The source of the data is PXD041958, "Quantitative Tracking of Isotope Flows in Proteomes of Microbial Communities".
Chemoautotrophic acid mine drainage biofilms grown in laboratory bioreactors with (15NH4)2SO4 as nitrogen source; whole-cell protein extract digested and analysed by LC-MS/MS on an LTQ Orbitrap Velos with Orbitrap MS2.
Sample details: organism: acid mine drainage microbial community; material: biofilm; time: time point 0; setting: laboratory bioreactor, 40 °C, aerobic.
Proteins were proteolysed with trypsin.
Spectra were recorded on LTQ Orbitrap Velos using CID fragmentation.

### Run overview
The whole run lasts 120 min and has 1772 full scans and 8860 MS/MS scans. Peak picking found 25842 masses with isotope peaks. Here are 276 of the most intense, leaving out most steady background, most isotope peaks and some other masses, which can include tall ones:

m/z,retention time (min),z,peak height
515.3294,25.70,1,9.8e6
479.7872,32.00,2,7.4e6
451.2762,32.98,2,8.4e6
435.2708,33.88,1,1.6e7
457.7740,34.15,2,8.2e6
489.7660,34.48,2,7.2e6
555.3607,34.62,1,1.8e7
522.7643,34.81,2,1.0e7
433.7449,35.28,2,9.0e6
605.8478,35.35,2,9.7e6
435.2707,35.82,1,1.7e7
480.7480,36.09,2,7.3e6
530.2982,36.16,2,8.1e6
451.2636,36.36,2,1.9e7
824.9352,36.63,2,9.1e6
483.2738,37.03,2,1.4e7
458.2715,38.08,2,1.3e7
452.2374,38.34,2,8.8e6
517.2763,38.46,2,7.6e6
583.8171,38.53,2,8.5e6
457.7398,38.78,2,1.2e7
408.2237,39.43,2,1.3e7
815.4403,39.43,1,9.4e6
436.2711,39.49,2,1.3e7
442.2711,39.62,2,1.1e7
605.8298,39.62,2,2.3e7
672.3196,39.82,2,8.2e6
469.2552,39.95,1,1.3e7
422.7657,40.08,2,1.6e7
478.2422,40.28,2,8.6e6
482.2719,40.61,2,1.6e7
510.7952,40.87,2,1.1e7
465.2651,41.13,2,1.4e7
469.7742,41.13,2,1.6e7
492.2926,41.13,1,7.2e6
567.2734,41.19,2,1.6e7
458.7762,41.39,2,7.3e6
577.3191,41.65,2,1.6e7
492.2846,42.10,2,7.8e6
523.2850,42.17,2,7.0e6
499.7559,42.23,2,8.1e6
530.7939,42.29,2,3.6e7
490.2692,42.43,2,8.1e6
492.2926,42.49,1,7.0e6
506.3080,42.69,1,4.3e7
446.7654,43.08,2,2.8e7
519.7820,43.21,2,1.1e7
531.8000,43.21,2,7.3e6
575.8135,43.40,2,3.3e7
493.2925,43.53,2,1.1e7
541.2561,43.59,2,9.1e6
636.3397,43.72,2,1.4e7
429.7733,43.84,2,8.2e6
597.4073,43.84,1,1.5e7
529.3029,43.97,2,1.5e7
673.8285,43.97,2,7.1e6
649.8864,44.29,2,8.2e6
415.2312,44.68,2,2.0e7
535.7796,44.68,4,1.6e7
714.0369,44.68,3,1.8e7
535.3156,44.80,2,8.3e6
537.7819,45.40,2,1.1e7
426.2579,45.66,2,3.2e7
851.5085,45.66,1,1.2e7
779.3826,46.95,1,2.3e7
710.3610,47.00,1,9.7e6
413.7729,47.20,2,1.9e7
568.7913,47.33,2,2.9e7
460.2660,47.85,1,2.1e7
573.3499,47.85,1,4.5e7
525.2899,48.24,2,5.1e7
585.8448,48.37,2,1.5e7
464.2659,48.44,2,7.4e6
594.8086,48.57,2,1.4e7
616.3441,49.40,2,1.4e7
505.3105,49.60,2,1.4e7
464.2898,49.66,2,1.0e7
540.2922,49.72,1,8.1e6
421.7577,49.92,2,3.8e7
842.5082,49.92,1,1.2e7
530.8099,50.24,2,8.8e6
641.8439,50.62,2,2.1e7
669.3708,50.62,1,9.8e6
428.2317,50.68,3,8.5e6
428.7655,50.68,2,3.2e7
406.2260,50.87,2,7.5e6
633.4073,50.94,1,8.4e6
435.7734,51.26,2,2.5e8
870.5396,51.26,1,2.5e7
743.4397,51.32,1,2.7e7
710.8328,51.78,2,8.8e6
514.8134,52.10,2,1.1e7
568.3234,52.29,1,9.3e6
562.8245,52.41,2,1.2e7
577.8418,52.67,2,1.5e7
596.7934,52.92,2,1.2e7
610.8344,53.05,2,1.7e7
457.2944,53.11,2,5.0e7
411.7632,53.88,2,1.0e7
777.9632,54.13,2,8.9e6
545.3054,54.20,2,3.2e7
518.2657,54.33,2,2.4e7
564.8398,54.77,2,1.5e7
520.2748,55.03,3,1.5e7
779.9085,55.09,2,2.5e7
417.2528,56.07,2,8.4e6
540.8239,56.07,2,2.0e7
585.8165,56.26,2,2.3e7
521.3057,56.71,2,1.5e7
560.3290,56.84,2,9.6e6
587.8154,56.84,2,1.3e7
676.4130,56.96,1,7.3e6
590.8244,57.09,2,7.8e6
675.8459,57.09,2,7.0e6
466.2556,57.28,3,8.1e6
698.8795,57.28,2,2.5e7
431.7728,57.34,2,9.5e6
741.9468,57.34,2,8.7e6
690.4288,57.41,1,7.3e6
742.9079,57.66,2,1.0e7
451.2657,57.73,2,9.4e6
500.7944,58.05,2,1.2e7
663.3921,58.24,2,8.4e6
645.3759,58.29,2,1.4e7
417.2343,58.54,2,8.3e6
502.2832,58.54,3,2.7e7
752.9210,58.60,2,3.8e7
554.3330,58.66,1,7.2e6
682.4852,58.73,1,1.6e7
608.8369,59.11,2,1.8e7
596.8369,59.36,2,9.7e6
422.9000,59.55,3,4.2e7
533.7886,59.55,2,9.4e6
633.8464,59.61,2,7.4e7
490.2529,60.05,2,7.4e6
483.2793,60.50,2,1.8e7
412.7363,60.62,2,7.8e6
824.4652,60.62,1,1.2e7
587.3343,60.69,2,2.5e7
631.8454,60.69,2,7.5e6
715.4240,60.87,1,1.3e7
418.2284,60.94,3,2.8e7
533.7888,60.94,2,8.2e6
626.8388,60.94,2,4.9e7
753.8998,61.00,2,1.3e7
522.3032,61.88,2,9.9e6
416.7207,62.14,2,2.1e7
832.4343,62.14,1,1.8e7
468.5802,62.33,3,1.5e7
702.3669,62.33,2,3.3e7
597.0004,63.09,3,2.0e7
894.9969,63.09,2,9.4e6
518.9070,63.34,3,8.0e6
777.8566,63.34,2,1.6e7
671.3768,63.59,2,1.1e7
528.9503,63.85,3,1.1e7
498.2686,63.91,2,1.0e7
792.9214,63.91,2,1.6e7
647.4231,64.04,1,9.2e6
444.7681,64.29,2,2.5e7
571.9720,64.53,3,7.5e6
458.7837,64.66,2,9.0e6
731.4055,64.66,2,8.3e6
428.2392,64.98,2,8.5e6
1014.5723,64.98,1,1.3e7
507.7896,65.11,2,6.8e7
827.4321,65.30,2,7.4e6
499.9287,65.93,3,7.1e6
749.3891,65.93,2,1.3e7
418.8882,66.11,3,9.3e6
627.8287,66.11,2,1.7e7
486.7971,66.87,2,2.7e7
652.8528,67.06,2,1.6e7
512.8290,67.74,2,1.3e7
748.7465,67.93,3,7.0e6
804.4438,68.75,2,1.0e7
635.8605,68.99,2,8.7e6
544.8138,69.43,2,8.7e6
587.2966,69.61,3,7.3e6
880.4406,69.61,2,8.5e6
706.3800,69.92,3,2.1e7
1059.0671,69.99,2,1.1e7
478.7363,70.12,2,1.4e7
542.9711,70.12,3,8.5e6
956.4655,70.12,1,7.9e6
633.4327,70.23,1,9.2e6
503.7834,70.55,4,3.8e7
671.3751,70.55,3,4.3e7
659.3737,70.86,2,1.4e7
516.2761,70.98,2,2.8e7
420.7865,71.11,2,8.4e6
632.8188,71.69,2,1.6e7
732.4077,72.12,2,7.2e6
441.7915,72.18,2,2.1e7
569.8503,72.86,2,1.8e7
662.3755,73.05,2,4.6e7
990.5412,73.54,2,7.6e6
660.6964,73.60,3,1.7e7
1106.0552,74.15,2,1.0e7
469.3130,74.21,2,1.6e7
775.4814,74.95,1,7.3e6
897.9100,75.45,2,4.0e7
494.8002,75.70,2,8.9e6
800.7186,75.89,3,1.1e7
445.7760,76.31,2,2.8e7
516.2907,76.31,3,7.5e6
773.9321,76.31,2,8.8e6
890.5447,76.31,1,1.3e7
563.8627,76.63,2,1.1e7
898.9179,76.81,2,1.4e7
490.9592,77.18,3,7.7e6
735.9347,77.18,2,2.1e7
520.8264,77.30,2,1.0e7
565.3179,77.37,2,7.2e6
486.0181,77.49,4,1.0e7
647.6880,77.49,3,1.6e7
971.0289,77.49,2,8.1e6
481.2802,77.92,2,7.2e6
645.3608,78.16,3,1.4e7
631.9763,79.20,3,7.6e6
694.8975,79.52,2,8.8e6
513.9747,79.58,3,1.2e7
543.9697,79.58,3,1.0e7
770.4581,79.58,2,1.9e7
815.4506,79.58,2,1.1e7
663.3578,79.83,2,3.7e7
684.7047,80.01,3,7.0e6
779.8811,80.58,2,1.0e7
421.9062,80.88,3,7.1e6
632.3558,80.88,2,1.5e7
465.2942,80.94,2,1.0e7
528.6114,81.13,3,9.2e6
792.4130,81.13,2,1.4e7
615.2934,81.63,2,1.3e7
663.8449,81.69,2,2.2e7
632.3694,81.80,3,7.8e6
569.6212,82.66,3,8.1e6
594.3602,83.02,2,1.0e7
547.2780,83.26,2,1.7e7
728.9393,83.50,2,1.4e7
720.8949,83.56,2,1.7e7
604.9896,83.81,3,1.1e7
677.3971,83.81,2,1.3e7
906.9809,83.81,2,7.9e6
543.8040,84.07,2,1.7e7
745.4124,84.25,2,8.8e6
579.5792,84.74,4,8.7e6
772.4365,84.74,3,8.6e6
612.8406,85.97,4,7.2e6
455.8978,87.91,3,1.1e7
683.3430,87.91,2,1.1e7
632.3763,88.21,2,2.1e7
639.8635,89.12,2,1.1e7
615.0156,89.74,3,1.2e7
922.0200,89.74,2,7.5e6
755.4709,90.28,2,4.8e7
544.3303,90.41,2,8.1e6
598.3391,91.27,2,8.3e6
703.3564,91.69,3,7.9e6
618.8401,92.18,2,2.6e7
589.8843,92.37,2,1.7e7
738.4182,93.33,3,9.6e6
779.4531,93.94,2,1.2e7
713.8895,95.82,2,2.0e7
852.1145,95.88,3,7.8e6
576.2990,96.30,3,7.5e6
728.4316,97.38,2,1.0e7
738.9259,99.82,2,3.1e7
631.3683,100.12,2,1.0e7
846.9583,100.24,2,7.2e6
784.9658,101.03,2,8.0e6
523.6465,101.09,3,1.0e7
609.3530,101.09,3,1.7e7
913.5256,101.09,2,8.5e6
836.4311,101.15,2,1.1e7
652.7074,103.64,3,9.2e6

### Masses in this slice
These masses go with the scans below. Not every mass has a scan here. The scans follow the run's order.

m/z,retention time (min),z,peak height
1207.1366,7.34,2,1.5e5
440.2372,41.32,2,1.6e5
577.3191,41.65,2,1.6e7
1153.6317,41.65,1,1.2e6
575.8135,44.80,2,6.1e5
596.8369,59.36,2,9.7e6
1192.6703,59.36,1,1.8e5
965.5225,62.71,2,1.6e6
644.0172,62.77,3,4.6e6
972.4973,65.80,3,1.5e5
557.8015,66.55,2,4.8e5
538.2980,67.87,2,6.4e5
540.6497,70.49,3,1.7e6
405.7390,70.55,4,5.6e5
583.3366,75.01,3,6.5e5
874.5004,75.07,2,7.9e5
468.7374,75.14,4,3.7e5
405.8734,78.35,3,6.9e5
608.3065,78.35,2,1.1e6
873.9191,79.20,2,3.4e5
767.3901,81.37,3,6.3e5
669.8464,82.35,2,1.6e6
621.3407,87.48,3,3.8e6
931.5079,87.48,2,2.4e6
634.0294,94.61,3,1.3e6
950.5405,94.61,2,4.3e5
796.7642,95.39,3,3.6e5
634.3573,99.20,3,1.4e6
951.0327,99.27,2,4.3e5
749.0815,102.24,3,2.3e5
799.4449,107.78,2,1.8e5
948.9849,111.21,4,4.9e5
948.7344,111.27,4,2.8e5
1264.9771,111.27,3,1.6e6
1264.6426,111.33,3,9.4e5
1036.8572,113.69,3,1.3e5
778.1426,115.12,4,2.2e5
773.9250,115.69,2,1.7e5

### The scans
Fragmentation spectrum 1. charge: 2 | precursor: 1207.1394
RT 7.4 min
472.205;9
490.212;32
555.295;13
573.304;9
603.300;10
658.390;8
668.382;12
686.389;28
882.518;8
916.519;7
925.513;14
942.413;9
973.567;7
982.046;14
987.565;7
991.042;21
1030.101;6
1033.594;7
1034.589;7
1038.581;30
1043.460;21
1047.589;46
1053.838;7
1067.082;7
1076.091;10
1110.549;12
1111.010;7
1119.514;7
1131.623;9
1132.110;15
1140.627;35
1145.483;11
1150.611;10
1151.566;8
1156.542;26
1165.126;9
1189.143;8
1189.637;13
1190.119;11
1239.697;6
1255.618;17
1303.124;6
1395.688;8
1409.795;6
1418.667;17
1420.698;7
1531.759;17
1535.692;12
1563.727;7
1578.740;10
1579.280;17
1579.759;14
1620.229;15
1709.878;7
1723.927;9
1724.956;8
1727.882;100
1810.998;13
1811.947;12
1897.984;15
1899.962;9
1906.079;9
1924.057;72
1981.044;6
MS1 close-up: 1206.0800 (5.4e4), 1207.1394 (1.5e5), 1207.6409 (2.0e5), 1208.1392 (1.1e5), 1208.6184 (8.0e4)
Explained peaks: no ion series assigned
Suggested sequence: not identified

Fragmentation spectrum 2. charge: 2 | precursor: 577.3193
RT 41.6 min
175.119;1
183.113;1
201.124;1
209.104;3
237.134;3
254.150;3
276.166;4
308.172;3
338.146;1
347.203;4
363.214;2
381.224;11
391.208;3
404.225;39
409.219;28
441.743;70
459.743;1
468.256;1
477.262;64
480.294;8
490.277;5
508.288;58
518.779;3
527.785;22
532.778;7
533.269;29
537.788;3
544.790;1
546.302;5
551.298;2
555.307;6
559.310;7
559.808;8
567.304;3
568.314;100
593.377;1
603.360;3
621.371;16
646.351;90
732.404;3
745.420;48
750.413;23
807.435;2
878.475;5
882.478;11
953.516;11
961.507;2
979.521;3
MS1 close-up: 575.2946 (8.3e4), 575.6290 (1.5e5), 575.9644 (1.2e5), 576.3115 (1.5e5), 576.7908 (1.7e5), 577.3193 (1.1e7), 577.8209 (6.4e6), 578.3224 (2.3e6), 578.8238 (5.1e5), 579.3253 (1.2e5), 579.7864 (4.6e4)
Explained peaks:
- y1 +R, 175.119
- y2 +T, 276.166
- y3 +A, 347.203
- y4 +G, 404.225
- y5 +E, 533.269
- y6 +L, 646.351
- y7 +V, 745.420
- y8 +H, 882.478
- y8++, 441.743
- y9 +A, 953.516
- y9++, 477.262
- y10++ +T, 527.785
- b2 +VT, 201.124
- b4 +AH, 409.219
- b5 +V, 508.288
- b6 +L, 621.371
- b7 +E, 750.413
- b8 +G, 807.435
- b9 +A, 878.475
- b10 +T, 979.521
- y9-H2O++, 468.256
- y10-H2O++, 518.779
- b2-H2O, 183.113
- b3-H2O, 254.150
- b4-H2O, 391.208
- b5-H2O, 490.277
- b6-H2O, 603.360
- b7-H2O, 732.404
- b10-H2O, 961.507
- a4, 381.224
- a5, 480.294
- a6, 593.377
- precursor-H2O++, 568.314
- int. AH, 209.104
- int. HV, 237.134
- int. AHV, 308.172
Suggested sequence: VTAHVLEGATR (0.99)

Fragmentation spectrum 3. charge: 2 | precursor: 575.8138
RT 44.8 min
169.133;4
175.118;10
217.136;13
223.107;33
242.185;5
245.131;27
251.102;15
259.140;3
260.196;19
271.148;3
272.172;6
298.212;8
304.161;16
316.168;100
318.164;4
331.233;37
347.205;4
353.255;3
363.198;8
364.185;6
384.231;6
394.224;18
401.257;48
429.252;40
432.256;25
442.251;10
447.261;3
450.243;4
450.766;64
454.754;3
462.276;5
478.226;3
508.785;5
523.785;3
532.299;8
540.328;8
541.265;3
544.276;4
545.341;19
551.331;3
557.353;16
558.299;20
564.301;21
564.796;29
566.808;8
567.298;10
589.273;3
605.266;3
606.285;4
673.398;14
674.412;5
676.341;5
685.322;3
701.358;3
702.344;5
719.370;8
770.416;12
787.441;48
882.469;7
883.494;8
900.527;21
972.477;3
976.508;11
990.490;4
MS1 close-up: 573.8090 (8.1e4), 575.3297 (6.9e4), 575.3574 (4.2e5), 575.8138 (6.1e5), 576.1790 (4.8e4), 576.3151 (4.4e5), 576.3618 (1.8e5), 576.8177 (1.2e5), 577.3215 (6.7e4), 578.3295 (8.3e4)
Explained peaks:
- y1 +R, 175.118
- y2 +E, 304.161
- y3 +K, 432.256
- y4 +I, 545.341
- y5 +Q, 673.398
- y6 +N, 787.441
- y6++, 394.224
- y7 +I, 900.527
- y7++, 450.766
- y8++ +Y, 532.299
- b2 +SY, 251.102
- b3 +I, 364.185
- b4 +N, 478.226
- b5 +Q, 606.285
- b6 +I, 719.370
- b8 +KE, 976.508
- y6-NH3, 770.416
- y7-NH3, 883.494
- y7-NH3++, 442.251
- y8-NH3++, 523.785
- b6-H2O, 701.358
- b6-NH3, 702.344
- a2, 223.107
- precursor-H2O++, 566.808
- precursor-NH3++, 567.298
- int. IK, 242.185
Suggested sequence: SYINQIKER (0.99)

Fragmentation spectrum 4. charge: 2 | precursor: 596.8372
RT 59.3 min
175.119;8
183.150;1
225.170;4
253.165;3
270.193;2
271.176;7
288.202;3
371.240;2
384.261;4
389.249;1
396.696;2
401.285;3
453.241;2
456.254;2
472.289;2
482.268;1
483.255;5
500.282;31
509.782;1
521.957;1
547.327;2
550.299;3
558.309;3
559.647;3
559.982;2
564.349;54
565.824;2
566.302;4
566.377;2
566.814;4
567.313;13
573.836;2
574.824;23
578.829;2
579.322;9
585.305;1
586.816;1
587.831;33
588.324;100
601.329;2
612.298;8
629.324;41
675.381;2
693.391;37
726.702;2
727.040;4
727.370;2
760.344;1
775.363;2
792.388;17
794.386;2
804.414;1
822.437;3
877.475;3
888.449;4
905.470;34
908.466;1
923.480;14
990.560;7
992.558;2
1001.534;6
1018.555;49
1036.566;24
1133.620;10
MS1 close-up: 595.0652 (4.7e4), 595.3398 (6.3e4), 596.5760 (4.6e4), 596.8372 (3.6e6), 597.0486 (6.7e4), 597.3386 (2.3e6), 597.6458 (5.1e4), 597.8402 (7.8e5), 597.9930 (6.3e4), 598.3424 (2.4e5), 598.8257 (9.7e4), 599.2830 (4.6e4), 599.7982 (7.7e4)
Explained peaks:
- y1 +R, 175.119
- y2 +L, 288.202
- y3 +L, 401.285
- y4 +Y, 564.349
- y5 +E, 693.391
- y6 +E, 822.437
- y7 +T, 923.480
- y8 +L, 1036.566
- b2 +RL, 270.193
- b3 +T, 371.240
- b4 +E, 500.282
- b5 +E, 629.324
- b6 +Y, 792.388
- b6++, 396.696
- b7 +L, 905.470
- b7++, 453.241
- b8 +L, 1018.555
- b8++, 509.782
- y2-NH3, 271.176
- y3-NH3, 384.261
- y4-NH3, 547.327
- y5-H2O, 675.381
- b2-NH3, 253.165
- b4-H2O, 482.268
- b4-NH3, 483.255
- b5-NH3, 612.298
- b6-NH3, 775.363
- b7-NH3, 888.449
- b8-NH3, 1001.534
- a4, 472.289
- a5, 601.329
- a7, 877.475
- a8, 990.560
- precursor-H2O++, 587.831
- precursor-NH3++, 588.324
Suggested sequence: RLTEEYLLR (0.99)

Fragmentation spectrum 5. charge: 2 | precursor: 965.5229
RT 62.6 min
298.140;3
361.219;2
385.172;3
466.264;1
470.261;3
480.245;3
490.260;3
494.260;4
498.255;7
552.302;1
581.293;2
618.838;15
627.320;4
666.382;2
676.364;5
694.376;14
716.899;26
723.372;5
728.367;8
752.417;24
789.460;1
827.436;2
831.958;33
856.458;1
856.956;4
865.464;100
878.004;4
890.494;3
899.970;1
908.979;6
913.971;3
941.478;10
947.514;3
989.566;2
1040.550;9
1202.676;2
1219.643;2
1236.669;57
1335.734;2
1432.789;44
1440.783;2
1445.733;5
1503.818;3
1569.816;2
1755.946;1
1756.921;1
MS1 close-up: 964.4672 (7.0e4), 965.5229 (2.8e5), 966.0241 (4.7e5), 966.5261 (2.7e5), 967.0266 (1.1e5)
Explained peaks:
- y3 +SVR, 361.219
- y4 +E, 490.260
- y5 +H, 627.320
- y6 +T, 728.367
- y7 +V, 827.436
- y8 +N, 941.478
- y9 +V, 1040.550
- y11 +PV, 1236.669
- y11++, 618.838
- y12 +V, 1335.734
- y13 +P, 1432.789
- y13++, 716.899
- y14 +A, 1503.818
- y14++, 752.417
- y16++ +PE, 865.464
- y17++ +S, 908.979
- b5, 498.255
- b7 +PV, 694.376
- b9 +PV, 890.494
- b10 +V, 989.566
- b12 +NV, 1202.676
- b14 +TH, 1440.783
- b15 +E, 1569.816
- y11-NH3, 1219.643
- y16-H2O++, 856.458
- y16-NH3++, 856.956
- y17-H2O++, 899.970
- b5-H2O, 480.245
- b7-H2O, 676.364
- a5, 470.261
- a7, 666.382
- int. PEA, 298.140
- int. SPEA, 385.172
- int. PEAPV, 494.260
Suggested sequence: ISPEAPVPVVNVTHESVR (0.99)

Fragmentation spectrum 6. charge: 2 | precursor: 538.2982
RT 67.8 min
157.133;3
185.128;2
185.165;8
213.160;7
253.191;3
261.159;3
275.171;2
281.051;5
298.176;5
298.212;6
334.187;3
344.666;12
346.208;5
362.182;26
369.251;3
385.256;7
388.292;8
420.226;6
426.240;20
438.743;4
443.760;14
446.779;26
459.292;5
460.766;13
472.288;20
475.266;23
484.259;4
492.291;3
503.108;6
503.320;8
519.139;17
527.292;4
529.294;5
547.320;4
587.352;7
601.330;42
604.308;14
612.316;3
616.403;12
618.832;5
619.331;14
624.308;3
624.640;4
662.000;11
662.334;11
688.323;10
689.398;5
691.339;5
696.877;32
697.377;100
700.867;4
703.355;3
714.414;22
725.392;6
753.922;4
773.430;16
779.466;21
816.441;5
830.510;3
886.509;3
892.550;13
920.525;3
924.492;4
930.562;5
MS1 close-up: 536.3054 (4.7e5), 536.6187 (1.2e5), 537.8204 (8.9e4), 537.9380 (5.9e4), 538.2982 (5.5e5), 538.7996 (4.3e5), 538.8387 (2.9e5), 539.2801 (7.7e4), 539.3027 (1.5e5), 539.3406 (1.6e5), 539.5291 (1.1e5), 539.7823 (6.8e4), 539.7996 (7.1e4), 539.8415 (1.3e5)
Explained peaks:
- y3 +PLR, 385.256
- y4 +S, 472.288
- y5 +E, 601.330
- y6 +I, 714.414
- y7++ +H, 426.240
- b3 +[Gln->pyro-Glu]-QIH, 362.182
- b4 +I, 475.266
- b5 +E, 604.308
- b6 +S, 691.339
- a3, 334.187
- precursor-H2O++, 529.294
- int. SPL, 298.176
Suggested sequence: [Gln->pyro-Glu]-QIHIESPLR (0.99)

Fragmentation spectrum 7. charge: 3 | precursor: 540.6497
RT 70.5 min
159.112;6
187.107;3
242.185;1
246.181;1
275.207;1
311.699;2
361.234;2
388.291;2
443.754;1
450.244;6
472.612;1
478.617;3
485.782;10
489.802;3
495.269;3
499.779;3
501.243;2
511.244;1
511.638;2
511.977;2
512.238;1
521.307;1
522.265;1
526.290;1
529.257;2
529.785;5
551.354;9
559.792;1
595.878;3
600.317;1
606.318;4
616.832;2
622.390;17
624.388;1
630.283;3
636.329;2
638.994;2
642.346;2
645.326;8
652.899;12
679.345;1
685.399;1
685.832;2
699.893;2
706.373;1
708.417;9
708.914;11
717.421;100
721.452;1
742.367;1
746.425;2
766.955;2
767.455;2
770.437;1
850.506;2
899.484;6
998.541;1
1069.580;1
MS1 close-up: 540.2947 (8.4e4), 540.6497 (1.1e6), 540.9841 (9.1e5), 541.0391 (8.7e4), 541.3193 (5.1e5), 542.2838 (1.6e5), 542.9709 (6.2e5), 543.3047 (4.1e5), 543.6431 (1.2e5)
Explained peaks:
- y2 +KK, 275.207
- y3 +I, 388.291
- y4 +Y, 551.354
- y5 +A, 622.390
- y5++, 311.699
- y6 +V, 721.452
- y6++, 361.234
- y7 +E, 850.506
- y8++ +K, 489.802
- y10++ +VI, 595.878
- y11++ +N, 652.899
- y12++ +E, 717.421
- y12+++, 478.617
- y13++ +V, 766.955
- y13+++, 511.638
- b2 +SV, 187.107
- b5 +ENV, 529.257
- b6 +I, 642.346
- b7 +K, 770.437
- b8 +E, 899.484
- b8++, 450.244
- b9 +V, 998.541
- b9++, 499.779
- b10 +A, 1069.580
- b11++ +Y, 616.832
- y12-H2O++, 708.417
- y12-NH3++, 708.914
- b5-H2O, 511.244
- b5-NH3, 512.238
- b10-H2O++, 526.290
- a2, 159.112
- int. IK, 242.185
- y13++ M+1, 767.455
Suggested sequence: SVENVIKEVAYIKK (0.99)

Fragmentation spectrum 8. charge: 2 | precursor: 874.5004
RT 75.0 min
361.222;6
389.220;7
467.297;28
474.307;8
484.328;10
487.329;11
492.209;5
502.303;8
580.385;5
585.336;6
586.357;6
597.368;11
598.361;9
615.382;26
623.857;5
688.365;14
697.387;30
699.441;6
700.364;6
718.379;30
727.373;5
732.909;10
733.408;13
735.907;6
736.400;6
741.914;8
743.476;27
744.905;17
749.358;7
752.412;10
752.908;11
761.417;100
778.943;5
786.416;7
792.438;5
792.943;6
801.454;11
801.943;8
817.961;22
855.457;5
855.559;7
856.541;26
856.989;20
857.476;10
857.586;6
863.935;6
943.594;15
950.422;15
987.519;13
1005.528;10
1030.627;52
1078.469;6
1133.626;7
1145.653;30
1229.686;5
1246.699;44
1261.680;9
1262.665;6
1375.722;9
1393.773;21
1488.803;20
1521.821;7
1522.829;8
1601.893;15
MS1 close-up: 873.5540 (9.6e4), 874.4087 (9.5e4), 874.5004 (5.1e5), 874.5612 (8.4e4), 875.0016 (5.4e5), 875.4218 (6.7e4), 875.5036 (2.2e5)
Explained peaks:
- y4, 487.329
- y5 +Q, 615.382
- y6 +K, 743.476
- y8 +SL, 943.594
- y9 +S, 1030.627
- y10 +D, 1145.653
- y11 +T, 1246.699
- y11++, 623.857
- y12 +F, 1393.773
- y12++, 697.387
- y13++ +A, 732.909
- y14 +G, 1521.821
- y14++, 761.417
- y15++ +L, 817.961
- b5, 502.303
- b7 +TD, 718.379
- b10 +SSL, 1005.528
- b11 +K, 1133.626
- b12 +Q, 1261.680
- b13 +N, 1375.722
- b13++, 688.365
- b14 +L, 1488.803
- b14++, 744.905
- b15 +I, 1601.893
- b15++, 801.454
- y5-NH3, 598.361
- y11-NH3, 1229.686
- y14-H2O++, 752.412
- y14-NH3++, 752.908
- b6-H2O, 585.336
- b7-H2O, 700.364
- b10-H2O, 987.519
- b14-H2O++, 735.907
- b14-NH3++, 736.400
- b15-H2O++, 792.438
- b15-NH3++, 792.943
- a5, 474.307
- int. LGAF, 389.220
- y13++ M+1, 733.408
- y14 M+1, 1522.829
Suggested sequence: ILGAFTDSSLKQNLIK (0.99)

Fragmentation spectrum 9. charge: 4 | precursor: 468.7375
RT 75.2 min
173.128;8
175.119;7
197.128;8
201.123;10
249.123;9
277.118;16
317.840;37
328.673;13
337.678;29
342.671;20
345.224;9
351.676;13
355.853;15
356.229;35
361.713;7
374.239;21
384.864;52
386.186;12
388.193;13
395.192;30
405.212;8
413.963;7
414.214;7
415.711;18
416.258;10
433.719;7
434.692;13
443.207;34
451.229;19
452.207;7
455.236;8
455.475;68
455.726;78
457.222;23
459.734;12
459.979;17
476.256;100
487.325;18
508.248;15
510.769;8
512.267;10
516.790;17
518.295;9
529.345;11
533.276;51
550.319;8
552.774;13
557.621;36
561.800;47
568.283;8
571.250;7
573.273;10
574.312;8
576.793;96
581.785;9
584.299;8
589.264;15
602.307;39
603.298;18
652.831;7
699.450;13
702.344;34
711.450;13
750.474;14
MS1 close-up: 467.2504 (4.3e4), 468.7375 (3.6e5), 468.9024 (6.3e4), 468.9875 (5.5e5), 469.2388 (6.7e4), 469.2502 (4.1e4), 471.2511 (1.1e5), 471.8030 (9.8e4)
Explained peaks: no ion series assigned
Suggested sequence: unidentified

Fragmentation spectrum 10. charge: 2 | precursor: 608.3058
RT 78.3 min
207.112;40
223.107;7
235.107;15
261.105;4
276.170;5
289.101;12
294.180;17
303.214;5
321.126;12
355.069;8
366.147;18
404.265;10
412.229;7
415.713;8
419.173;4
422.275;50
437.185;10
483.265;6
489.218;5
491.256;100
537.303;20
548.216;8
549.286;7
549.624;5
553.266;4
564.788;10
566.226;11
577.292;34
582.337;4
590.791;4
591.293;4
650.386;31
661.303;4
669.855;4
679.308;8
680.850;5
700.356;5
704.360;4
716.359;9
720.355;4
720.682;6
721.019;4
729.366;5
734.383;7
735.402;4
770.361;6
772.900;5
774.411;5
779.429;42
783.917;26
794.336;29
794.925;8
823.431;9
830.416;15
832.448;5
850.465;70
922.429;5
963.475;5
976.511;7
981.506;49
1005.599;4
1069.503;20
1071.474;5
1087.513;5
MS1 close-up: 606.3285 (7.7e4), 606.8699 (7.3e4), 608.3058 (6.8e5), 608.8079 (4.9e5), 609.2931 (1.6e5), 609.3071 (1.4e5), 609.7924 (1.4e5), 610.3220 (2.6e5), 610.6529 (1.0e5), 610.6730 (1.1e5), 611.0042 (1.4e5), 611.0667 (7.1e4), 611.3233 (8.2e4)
Explained peaks:
- y2 +FK, 294.180
- y3 +K, 422.275
- y4 +D, 537.303
- y5 +L, 650.386
- y6 +E, 779.429
- y7 +A, 850.465
- y8 +M, 981.506
- y8++, 491.256
- y9++ +F, 564.788
- b2 +SF, 235.107
- b3 +M, 366.147
- b4 +A, 437.185
- b5 +E, 566.226
- b6 +L, 679.308
- b7 +D, 794.336
- b8 +K, 922.429
- b9 +F, 1069.503
- y2-H2O, 276.170
- y3-H2O, 404.265
- y7-H2O, 832.448
- b4-H2O, 419.173
- b5-H2O, 548.216
- b6-H2O, 661.303
- a2, 207.112
Suggested sequence: SFMAELDKFK (0.99)

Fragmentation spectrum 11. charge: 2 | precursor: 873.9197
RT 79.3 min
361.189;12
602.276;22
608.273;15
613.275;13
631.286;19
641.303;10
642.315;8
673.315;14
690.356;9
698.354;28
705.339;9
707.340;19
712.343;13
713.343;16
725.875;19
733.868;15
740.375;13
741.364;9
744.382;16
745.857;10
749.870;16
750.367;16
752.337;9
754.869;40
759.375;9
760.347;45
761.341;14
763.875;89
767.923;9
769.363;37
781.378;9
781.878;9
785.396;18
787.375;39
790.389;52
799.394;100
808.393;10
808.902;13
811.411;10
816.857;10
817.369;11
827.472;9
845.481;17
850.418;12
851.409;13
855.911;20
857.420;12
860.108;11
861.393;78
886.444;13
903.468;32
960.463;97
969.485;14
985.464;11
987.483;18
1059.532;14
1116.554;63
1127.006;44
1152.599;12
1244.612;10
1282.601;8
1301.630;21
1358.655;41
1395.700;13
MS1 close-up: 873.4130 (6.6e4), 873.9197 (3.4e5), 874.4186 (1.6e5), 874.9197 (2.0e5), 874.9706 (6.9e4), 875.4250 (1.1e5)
Explained peaks:
- y5, 602.276
- y6 +A, 673.315
- y7 +S, 760.347
- y8 +T, 861.393
- y9 +V, 960.463
- y10 +V, 1059.532
- y11 +G, 1116.554
- y12 +Q, 1244.612
- y13 +G, 1301.630
- y14 +G, 1358.655
- y17++ +SGL, 808.393
- b7, 631.286
- b9 +GV, 787.375
- b10 +V, 886.444
- b11 +T, 987.483
- b15, 1395.700
- b15++, 698.354
- b16++ +M, 763.875
- b17++ +A, 799.394
- y13-H2O++, 642.315
- b7-H2O, 613.275
- b9-H2O, 769.363
- b11-H2O, 969.485
- b16-H2O++, 754.869
- b17-H2O++, 790.389
- y17++ M+1, 808.902
Suggested sequence: MSGLGGQGVVTSAHLMAM (0.70); or MSGLGGQGVVTSAHIMAM (0.25)
These differ only by I and L, which have the same mass.

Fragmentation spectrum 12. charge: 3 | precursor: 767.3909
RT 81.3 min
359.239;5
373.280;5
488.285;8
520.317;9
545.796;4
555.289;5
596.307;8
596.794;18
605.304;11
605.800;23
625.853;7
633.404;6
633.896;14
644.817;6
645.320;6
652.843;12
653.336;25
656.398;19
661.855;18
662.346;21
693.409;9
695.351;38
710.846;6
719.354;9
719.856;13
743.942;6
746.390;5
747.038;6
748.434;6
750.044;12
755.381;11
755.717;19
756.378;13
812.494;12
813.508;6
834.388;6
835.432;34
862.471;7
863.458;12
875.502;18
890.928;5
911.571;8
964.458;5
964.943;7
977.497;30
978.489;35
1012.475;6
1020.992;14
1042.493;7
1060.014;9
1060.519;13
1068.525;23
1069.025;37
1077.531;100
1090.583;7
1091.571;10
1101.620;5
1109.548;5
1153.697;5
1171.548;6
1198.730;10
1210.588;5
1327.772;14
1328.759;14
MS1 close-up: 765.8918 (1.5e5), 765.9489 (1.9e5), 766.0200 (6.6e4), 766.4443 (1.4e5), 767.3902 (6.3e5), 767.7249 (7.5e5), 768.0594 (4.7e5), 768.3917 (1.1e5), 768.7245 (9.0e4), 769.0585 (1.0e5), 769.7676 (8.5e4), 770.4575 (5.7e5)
Explained peaks: no ion series assigned
Suggested sequence: no reliable match

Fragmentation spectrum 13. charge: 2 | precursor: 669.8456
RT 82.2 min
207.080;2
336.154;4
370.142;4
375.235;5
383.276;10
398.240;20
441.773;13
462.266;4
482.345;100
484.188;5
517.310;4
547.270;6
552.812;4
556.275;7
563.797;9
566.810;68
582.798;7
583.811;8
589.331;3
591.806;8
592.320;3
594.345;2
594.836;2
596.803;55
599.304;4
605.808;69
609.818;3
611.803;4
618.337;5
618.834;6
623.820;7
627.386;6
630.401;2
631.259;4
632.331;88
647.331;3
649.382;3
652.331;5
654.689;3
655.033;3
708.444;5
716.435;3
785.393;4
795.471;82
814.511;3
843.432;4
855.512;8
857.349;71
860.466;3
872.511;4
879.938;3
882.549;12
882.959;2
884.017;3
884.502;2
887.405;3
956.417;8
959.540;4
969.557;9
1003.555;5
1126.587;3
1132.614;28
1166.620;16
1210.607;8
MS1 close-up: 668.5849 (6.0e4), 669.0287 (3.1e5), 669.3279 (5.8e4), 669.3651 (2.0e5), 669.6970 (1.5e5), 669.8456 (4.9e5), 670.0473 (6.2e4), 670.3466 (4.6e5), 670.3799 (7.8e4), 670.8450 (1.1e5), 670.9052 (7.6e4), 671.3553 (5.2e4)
Explained peaks:
- y2 +MG, 207.080
- y3 +Y, 370.142
- y4 +N, 484.188
- y5 +F, 631.259
- y7 +PE, 857.349
- y8 +V, 956.417
- b3 +RII, 383.276
- b4 +V, 482.345
- b6 +PE, 708.444
- b7 +F, 855.512
- b8 +N, 969.557
- b9 +Y, 1132.614
- b9++, 566.810
- b10++ +M, 632.331
- b10-NH3++, 623.820
Suggested sequence: RIIVPEFNYMG (0.99)

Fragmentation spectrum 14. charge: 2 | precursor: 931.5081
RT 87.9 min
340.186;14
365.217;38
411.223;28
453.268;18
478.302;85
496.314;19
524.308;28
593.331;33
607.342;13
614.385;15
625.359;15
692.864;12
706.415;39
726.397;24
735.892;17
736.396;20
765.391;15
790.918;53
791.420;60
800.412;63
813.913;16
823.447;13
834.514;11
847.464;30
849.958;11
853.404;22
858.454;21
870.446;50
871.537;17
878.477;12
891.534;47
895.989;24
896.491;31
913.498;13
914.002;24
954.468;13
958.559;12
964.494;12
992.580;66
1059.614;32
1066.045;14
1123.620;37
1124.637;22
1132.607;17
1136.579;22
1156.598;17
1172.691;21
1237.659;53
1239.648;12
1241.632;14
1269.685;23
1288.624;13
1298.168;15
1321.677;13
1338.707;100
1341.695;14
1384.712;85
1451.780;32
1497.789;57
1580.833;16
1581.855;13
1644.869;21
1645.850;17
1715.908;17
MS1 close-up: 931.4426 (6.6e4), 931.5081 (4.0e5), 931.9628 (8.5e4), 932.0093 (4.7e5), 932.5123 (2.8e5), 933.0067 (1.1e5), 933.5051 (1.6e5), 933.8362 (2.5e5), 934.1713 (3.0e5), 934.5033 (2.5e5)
Explained peaks:
- y3 +FAK, 365.217
- y4 +I, 478.302
- y5 +D, 593.331
- y6 +L, 706.415
- y7 +K, 834.514
- y8 +G, 891.534
- y9 +T, 992.580
- y10 +M, 1123.620
- y11 +N, 1237.659
- y12 +T, 1338.707
- y13 +I, 1451.780
- y13++, 726.397
- y14 +E, 1580.833
- y14++, 790.918
- y15++ +I, 847.464
- y16++ +P, 895.989
- b4, 411.223
- b5 +I, 524.308
- b6 +T, 625.359
- b8 +NM, 870.446
- b11 +TGK, 1156.598
- b12 +L, 1269.685
- b13 +D, 1384.712
- b13++, 692.864
- b14 +I, 1497.789
- b15 +F, 1644.869
- b16 +A, 1715.908
- b16++, 858.454
- y12-NH3, 1321.677
- b6-H2O, 607.342
- b8-NH3, 853.404
- b9-NH3, 954.468
- a5, 496.314
- int. PIE, 340.186
- int. PIEI, 453.268
- y14++ M+1, 791.420
- y16++ M+1, 896.491
Suggested sequence: APIEITNMTGKLDIFAK (0.99)

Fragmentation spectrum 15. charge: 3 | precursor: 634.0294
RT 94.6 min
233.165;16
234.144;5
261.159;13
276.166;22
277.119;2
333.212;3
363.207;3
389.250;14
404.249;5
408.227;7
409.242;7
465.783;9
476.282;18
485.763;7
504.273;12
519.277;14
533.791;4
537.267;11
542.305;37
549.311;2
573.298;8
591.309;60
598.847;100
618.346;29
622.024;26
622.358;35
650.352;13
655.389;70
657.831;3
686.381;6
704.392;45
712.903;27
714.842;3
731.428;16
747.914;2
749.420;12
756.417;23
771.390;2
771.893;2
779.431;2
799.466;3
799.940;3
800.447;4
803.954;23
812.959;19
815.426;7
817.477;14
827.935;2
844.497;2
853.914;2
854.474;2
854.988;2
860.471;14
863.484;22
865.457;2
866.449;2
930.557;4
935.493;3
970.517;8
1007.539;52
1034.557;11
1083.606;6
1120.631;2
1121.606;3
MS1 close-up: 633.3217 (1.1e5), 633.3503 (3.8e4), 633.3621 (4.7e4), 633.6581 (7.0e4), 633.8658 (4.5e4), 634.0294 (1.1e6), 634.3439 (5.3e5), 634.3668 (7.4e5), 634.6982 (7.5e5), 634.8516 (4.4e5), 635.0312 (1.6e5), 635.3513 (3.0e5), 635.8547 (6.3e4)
Explained peaks:
- y2 +TR, 276.166
- y3 +I, 389.250
- y4 +S, 476.282
- y5 +D, 591.309
- y6 +L, 704.392
- y7 +L, 817.477
- y7++, 409.242
- y8 +I, 930.557
- y8++, 465.783
- b9, 970.517
- b9++, 485.763
- b10 +I, 1083.606
- b10++, 542.305
- b11++ +L, 598.847
- b12++ +L, 655.389
- b13++ +D, 712.903
- b14++ +S, 756.417
- b15++ +I, 812.959
- b16++ +T, 863.484
- y5-H2O, 573.298
- y6-H2O, 686.381
- y7-H2O, 799.466
- y7-NH3, 800.447
- b10-NH3++, 533.791
- b15-H2O++, 803.954
- b16-H2O++, 854.474
Suggested sequence: LAESQKDVVILLDSITR (0.99)

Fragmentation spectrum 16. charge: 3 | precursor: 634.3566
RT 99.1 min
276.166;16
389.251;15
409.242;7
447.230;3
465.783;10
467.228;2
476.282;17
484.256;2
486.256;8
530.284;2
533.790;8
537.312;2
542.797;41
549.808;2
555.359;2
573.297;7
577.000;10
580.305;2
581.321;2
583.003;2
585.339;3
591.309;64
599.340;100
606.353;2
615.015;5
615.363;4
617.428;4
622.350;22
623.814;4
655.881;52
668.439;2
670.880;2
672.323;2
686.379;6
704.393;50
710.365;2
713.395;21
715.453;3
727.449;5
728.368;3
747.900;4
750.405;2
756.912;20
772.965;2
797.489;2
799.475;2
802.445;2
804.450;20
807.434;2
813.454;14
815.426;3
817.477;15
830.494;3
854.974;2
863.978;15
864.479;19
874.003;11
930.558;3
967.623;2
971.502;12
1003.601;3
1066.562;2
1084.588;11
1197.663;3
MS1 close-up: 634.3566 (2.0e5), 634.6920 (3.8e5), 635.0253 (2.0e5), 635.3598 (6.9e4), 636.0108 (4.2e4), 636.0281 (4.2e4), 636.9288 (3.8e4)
Compared with scan 15, this peptide measures about 0.98 Da heavier. Recurring here: scan 15's y3, y4, y5, y6, y7, y7++, y8 and y8++. Shifted by that mass, divided by the ion's charge: scan 15's b9 to 971.502, b9++ to 486.256, b10 to 1084.588, b10++ to 542.797, b11++ to 599.340.
Explained peaks:
- y2 +TR, 276.166
- y3 +I, 389.251
- y4 +S, 476.282
- y5 +D, 591.309
- y6 +L, 704.393
- y7 +L, 817.477
- y7++, 409.242
- y8 +I, 930.558
- y8++, 465.783
- b9, 971.502
- b9++, 486.256
- b10 +I, 1084.588
- b10++, 542.797
- b11 +L, 1197.663
- b11++, 599.340
- b12++ +L, 655.881
- b13++ +D, 713.395
- b14++ +S, 756.912
- b15++ +I, 813.454
- b16++ +T, 863.978
- y5-H2O, 573.297
- y6-H2O, 686.379
- b10-H2O++, 533.790
- b14-H2O++, 747.900
- b15-H2O++, 804.450
- b16-H2O++, 854.974
- b16++ M+1, 864.479
Suggested sequence: LAESQ[Deamidated]KDVVILLDSITR (0.85); or another sequence or form (0.15)

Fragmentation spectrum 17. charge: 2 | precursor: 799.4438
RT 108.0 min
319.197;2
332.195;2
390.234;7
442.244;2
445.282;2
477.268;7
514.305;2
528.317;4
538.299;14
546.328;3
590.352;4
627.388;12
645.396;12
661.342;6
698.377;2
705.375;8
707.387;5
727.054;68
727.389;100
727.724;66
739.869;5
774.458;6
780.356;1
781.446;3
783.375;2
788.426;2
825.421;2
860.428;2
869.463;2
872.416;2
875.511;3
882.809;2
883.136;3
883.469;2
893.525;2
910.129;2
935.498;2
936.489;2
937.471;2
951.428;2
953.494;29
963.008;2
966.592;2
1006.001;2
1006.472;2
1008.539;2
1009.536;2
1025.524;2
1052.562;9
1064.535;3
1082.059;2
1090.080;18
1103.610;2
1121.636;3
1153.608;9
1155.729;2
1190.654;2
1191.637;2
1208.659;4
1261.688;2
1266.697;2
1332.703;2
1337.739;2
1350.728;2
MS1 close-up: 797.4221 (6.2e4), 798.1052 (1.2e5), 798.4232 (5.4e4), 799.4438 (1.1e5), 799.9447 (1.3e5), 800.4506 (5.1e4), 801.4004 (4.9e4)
Explained peaks:
- y3 +ATK, 319.197
- y4 +A, 390.234
- y5 +S, 477.268
- y6 +I, 590.352
- y7 +D, 705.375
- y9 +FT, 953.494
- y10 +V, 1052.562
- y11 +T, 1153.608
- y12 +L, 1266.697
- y13++ +F, 707.387
- b3 +IAF, 332.195
- b4 +L, 445.282
- b5 +T, 546.328
- b6 +V, 645.396
- b8 +FT, 893.525
- b9 +D, 1008.539
- b10 +I, 1121.636
- b11 +S, 1208.659
- b13 +AA, 1350.728
- y8-H2O, 788.426
- y13-H2O++, 698.377
- b5-H2O, 528.317
- b6-H2O, 627.388
- b7-H2O, 774.458
- b8-H2O, 875.511
- b10-H2O, 1103.610
- b11-H2O, 1190.654
- b12-H2O, 1261.688
- b13-H2O, 1332.703
- b9 M+1, 1009.536
Suggested sequence: IAFLTVFTDISAATK (0.99)

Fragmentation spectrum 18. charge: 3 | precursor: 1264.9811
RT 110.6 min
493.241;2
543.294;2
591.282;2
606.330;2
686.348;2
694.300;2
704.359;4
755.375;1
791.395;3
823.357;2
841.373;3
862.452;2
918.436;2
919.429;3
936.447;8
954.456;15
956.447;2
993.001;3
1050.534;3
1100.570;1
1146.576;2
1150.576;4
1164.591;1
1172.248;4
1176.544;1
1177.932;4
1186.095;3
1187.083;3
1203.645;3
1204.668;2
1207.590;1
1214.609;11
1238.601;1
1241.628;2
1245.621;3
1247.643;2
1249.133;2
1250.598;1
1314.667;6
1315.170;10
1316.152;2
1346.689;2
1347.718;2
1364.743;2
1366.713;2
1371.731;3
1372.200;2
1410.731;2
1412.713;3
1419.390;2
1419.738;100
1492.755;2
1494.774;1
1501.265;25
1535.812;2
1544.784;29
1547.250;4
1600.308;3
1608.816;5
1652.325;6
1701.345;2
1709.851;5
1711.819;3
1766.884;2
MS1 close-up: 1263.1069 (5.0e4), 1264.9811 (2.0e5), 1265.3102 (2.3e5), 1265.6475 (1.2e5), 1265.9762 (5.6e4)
Explained peaks:
- y5, 543.294
- y12, 1203.645
- y13 +Y, 1366.713
- y18++, 993.001
- y19++ +D, 1050.534
- y21++ +TV, 1150.576
- y22++ +A, 1186.095
- y23++ +G, 1214.609
- y25++ +LS, 1314.667
- y27++ +PL, 1419.738
- y28++ +Y, 1501.265
- y29++ +S, 1544.784
- y30++ +Q, 1608.816
- y31++ +S, 1652.325
- y32++ +D, 1709.851
- y33+++ +I, 1177.932
- b6, 704.359
- b7 +S, 791.395
- b8 +Y, 954.456
- b10 +PL, 1164.591
- b14, 1492.755
- y24-H2O++, 1249.133
- y27-H2O++, 1410.731
- y30-NH3++, 1600.308
- y32-NH3++, 1701.345
- b6-H2O, 686.348
- b8-H2O, 936.447
- b10-H2O, 1146.576
- b12-H2O, 1346.689
- y25++ M+1, 1315.170
Suggested sequence: LFIDSQSYPLLSGATVDYVENLYGSGFAIKNPNAK via the M+1 peak (0.90)

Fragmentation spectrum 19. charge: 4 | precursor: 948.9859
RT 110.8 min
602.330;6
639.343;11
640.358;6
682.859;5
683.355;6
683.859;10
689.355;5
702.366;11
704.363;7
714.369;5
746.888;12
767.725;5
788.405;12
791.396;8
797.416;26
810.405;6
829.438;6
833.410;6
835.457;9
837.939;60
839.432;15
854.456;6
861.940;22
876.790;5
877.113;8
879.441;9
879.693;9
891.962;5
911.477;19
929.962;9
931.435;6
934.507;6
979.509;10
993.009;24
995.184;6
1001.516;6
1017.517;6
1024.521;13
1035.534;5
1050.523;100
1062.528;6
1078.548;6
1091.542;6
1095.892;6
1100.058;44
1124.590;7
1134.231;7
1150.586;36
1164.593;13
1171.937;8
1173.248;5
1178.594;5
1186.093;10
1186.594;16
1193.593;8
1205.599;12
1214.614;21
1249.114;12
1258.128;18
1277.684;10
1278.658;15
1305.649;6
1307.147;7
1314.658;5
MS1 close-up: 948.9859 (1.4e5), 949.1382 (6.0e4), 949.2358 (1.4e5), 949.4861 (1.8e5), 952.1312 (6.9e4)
Explained peaks:
- y12++, 602.330
- y13++ +Y, 683.859
- y15++ +NL, 797.416
- y16++ +E, 861.940
- y17++ +V, 911.477
- y18++ +Y, 993.009
- y19++ +D, 1050.523
- y20++ +V, 1100.058
- y21++ +T, 1150.586
- y22++ +A, 1186.093
- y23++ +G, 1214.614
- y24++ +S, 1258.128
- y25++ +L, 1314.658
- y25+++, 876.790
- b6, 704.363
- b7 +S, 791.396
- b10 +YPL, 1164.593
- b11 +L, 1277.684
- y15-H2O++, 788.405
- y20-NH3++, 1091.542
- y23-H2O++, 1205.599
- y24-H2O++, 1249.114
- y25-H2O++, 1305.649
- y22++ M+1, 1186.594
Suggested sequence: LFIDSQSYPLLSGATVDYVENLYGSGFAIKNPNAK via the M+1 peak (0.90)

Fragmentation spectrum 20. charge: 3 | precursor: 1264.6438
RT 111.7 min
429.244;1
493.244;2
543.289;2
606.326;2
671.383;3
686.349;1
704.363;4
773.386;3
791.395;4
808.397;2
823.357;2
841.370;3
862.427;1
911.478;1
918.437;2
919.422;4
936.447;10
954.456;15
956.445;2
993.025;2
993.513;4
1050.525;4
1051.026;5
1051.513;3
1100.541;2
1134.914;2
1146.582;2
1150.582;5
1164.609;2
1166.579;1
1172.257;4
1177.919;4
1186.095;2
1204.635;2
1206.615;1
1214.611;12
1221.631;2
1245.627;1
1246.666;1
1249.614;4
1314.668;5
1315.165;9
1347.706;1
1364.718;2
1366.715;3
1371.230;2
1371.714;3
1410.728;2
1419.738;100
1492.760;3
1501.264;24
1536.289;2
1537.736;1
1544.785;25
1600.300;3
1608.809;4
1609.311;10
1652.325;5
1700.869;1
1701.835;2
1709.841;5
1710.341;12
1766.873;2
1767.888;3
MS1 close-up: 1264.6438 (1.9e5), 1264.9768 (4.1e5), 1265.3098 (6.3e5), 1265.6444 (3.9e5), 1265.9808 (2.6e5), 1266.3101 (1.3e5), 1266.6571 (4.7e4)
Explained peaks:
- y4, 429.244
- y5 +N, 543.289
- y6 +K, 671.383
- y13, 1366.715
- y17++, 911.478
- y19++ +DY, 1050.525
- y21++ +TV, 1150.582
- y22++ +A, 1186.095
- y23++ +G, 1214.611
- y25++ +LS, 1314.668
- y26++ +L, 1371.230
- y27++ +P, 1419.738
- y28++ +Y, 1501.264
- y29++ +S, 1544.785
- y30++ +Q, 1608.809
- y31++ +S, 1652.325
- y32++ +D, 1709.841
- y33+++ +I, 1177.919
- b6, 704.363
- b7 +S, 791.395
- b8 +Y, 954.456
- b9 +P, 1051.513
- b10 +L, 1164.609
- b12 +LS, 1364.718
- b14 +GA, 1492.760
- y24-NH3++, 1249.614
- y27-H2O++, 1410.728
- y29-NH3++, 1536.289
- y30-NH3++, 1600.300
- b6-H2O, 686.349
- b7-H2O, 773.386
- b8-H2O, 936.447
- b10-H2O, 1146.582
- y19++ M+1, 1051.026
- y25++ M+1, 1315.165
- y30++ M+1, 1609.311
- y32++ M+1, 1710.341
Suggested sequence: LFIDSQSYPLLSGATVDYVENLYGSGFAIKNPNAK (0.99)

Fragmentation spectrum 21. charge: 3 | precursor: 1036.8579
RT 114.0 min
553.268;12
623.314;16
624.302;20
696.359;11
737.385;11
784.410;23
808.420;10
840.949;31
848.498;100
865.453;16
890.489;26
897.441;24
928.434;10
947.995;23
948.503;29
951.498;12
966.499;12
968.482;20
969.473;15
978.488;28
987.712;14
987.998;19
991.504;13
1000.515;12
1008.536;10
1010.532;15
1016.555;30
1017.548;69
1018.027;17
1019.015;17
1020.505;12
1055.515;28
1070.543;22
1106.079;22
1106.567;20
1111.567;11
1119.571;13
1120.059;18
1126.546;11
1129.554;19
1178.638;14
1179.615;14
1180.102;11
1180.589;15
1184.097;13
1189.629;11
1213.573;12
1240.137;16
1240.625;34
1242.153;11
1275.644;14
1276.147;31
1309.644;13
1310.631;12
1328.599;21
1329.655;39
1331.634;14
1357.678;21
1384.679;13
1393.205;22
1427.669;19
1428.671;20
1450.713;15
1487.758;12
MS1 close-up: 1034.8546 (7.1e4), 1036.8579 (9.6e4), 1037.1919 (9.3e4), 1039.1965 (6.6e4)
Explained peaks:
- y7, 897.441
- y8 +A, 968.482
- y9 +S, 1055.515
- y10 +A, 1126.546
- y11 +S, 1213.573
- y12 +D, 1328.599
- y13 +V, 1427.669
- y17++, 948.503
- b14++, 784.410
- b15++ +I, 840.949
- b16++ +V, 890.489
- b17++ +D, 947.995
- b18++ +S, 991.504
- b20++ +AS, 1070.543
- b21++ +A, 1106.079
- b22++ +F, 1179.615
- b24++ +ME, 1309.644
- b19-H2O++, 1018.027
- y13 M+1, 1428.671
Suggested sequence: IYAESQKSPAHLELIVDSASAFMEEITK via the M+1 peak (0.90)

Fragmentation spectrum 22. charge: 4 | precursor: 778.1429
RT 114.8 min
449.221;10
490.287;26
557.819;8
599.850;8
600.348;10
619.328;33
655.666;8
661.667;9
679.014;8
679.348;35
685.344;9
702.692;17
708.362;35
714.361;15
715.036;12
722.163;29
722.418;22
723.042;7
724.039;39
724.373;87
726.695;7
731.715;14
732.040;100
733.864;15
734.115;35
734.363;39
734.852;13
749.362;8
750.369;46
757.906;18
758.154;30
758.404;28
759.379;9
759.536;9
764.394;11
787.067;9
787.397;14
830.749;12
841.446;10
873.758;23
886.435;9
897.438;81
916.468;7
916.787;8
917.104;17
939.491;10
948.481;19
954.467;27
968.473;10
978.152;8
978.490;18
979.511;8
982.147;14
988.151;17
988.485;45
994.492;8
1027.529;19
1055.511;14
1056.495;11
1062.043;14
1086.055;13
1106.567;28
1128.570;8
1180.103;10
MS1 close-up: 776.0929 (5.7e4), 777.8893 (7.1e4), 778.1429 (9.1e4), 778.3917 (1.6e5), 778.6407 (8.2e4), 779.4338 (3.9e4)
Explained peaks:
- y4, 490.287
- y5 +E, 619.328
- y6 +M, 750.369
- y7 +F, 897.438
- y7++, 449.221
- y8 +A, 968.473
- y9 +S, 1055.511
- y20+++, 734.363
- b15++, 841.446
- b17++ +VD, 948.481
- b18+++ +S, 661.667
- b19++ +A, 1027.529
- b19+++, 685.344
- b20+++ +S, 714.361
- b21++ +A, 1106.567
- b22++ +F, 1180.103
- b22+++, 787.067
- b23+++ +M, 830.749
- b24+++ +E, 873.758
- b25+++ +E, 916.787
- b26+++ +I, 954.467
- b27+++ +T, 988.151
- b17-H2O++, 939.491
- b20-H2O++, 1062.043
- b22+++ M+1, 787.397
- b27+++ M+1, 988.485
Suggested sequence: IYAESQ[Deamidated]KSPAHLELIVDSASAFMEEITK via the M+1 peak (0.90)

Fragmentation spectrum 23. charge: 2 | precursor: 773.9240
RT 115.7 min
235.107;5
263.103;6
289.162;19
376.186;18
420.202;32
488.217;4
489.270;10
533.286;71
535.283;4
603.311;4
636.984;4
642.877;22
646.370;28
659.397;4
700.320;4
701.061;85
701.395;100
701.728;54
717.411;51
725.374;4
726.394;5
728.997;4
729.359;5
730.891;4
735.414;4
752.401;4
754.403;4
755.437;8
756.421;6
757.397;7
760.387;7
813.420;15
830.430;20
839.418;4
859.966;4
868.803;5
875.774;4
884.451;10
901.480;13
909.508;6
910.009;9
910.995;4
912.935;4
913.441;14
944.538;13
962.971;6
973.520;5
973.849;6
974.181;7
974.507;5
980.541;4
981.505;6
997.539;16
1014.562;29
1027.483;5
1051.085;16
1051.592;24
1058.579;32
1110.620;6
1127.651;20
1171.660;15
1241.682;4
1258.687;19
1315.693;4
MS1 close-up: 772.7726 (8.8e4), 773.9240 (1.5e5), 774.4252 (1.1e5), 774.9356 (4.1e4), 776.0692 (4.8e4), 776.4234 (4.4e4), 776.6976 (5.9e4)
Explained peaks:
- y3 +GGR, 289.162
- y4 +M, 420.202
- y5 +L, 533.286
- y6 +I, 646.370
- y7 +A, 717.411
- y9 +NI, 944.538
- y10 +N, 1058.579
- y11 +L, 1171.660
- y12++ +L, 642.877
- b2 +DF, 263.103
- b3 +L, 376.186
- b4 +L, 489.270
- b5 +N, 603.311
- b8 +NIA, 901.480
- b9 +I, 1014.562
- b10 +L, 1127.651
- b11 +M, 1258.687
- b7-NH3, 813.420
- b8-NH3, 884.451
- b9-NH3, 997.539
- b10-NH3, 1110.620
- a2, 235.107
Suggested sequence: DFLLNNIAILMGGR (0.99)

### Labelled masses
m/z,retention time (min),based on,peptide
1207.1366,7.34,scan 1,unknown
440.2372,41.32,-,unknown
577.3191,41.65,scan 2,VTAHVLEGATR
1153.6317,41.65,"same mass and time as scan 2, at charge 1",VTAHVLEGATR
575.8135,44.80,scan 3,SYINQIKER
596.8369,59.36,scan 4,RLTEEYLLR
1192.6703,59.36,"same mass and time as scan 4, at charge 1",RLTEEYLLR
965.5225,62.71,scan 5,ISPEAPVPVVNVTHESVR
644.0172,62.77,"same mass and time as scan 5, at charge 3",ISPEAPVPVVNVTHESVR
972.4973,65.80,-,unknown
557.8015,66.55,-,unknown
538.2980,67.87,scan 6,[Gln->pyro-Glu]-QIHIESPLR
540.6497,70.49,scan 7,SVENVIKEVAYIKK
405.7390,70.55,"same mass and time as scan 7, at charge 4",SVENVIKEVAYIKK
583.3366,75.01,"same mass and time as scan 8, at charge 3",ILGAFTDSSLKQNLIK
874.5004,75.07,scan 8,ILGAFTDSSLKQNLIK
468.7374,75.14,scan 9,unknown
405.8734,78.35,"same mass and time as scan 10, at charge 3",SFMAELDKFK
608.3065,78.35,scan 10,SFMAELDKFK
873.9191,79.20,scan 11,MSGLGGQGVVTSAHLMAM (I or L uncertain)
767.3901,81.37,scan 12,unknown
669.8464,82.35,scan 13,RIIVPEFNYMG
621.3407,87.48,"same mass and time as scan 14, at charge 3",APIEITNMTGKLDIFAK
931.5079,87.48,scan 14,APIEITNMTGKLDIFAK
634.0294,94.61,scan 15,LAESQKDVVILLDSITR
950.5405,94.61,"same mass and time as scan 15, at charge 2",LAESQKDVVILLDSITR
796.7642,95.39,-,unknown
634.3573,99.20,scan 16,LAESQ[Deamidated]KDVVILLDSITR
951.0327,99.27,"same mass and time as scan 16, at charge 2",LAESQ[Deamidated]KDVVILLDSITR
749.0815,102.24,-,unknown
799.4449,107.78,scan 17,IAFLTVFTDISAATK
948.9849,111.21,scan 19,LFIDSQSYPLLSGATVDYVENLYGSGFAIKNPNAK via the M+1 peak
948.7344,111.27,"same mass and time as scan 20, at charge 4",LFIDSQSYPLLSGATVDYVENLYGSGFAIKNPNAK
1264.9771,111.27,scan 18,LFIDSQSYPLLSGATVDYVENLYGSGFAIKNPNAK via the M+1 peak
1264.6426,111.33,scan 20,LFIDSQSYPLLSGATVDYVENLYGSGFAIKNPNAK
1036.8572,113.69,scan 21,IYAESQKSPAHLELIVDSASAFMEEITK via the M+1 peak
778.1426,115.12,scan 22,IYAESQ[Deamidated]KSPAHLELIVDSASAFMEEITK via the M+1 peak
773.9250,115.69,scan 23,DFLLNNIAILMGGR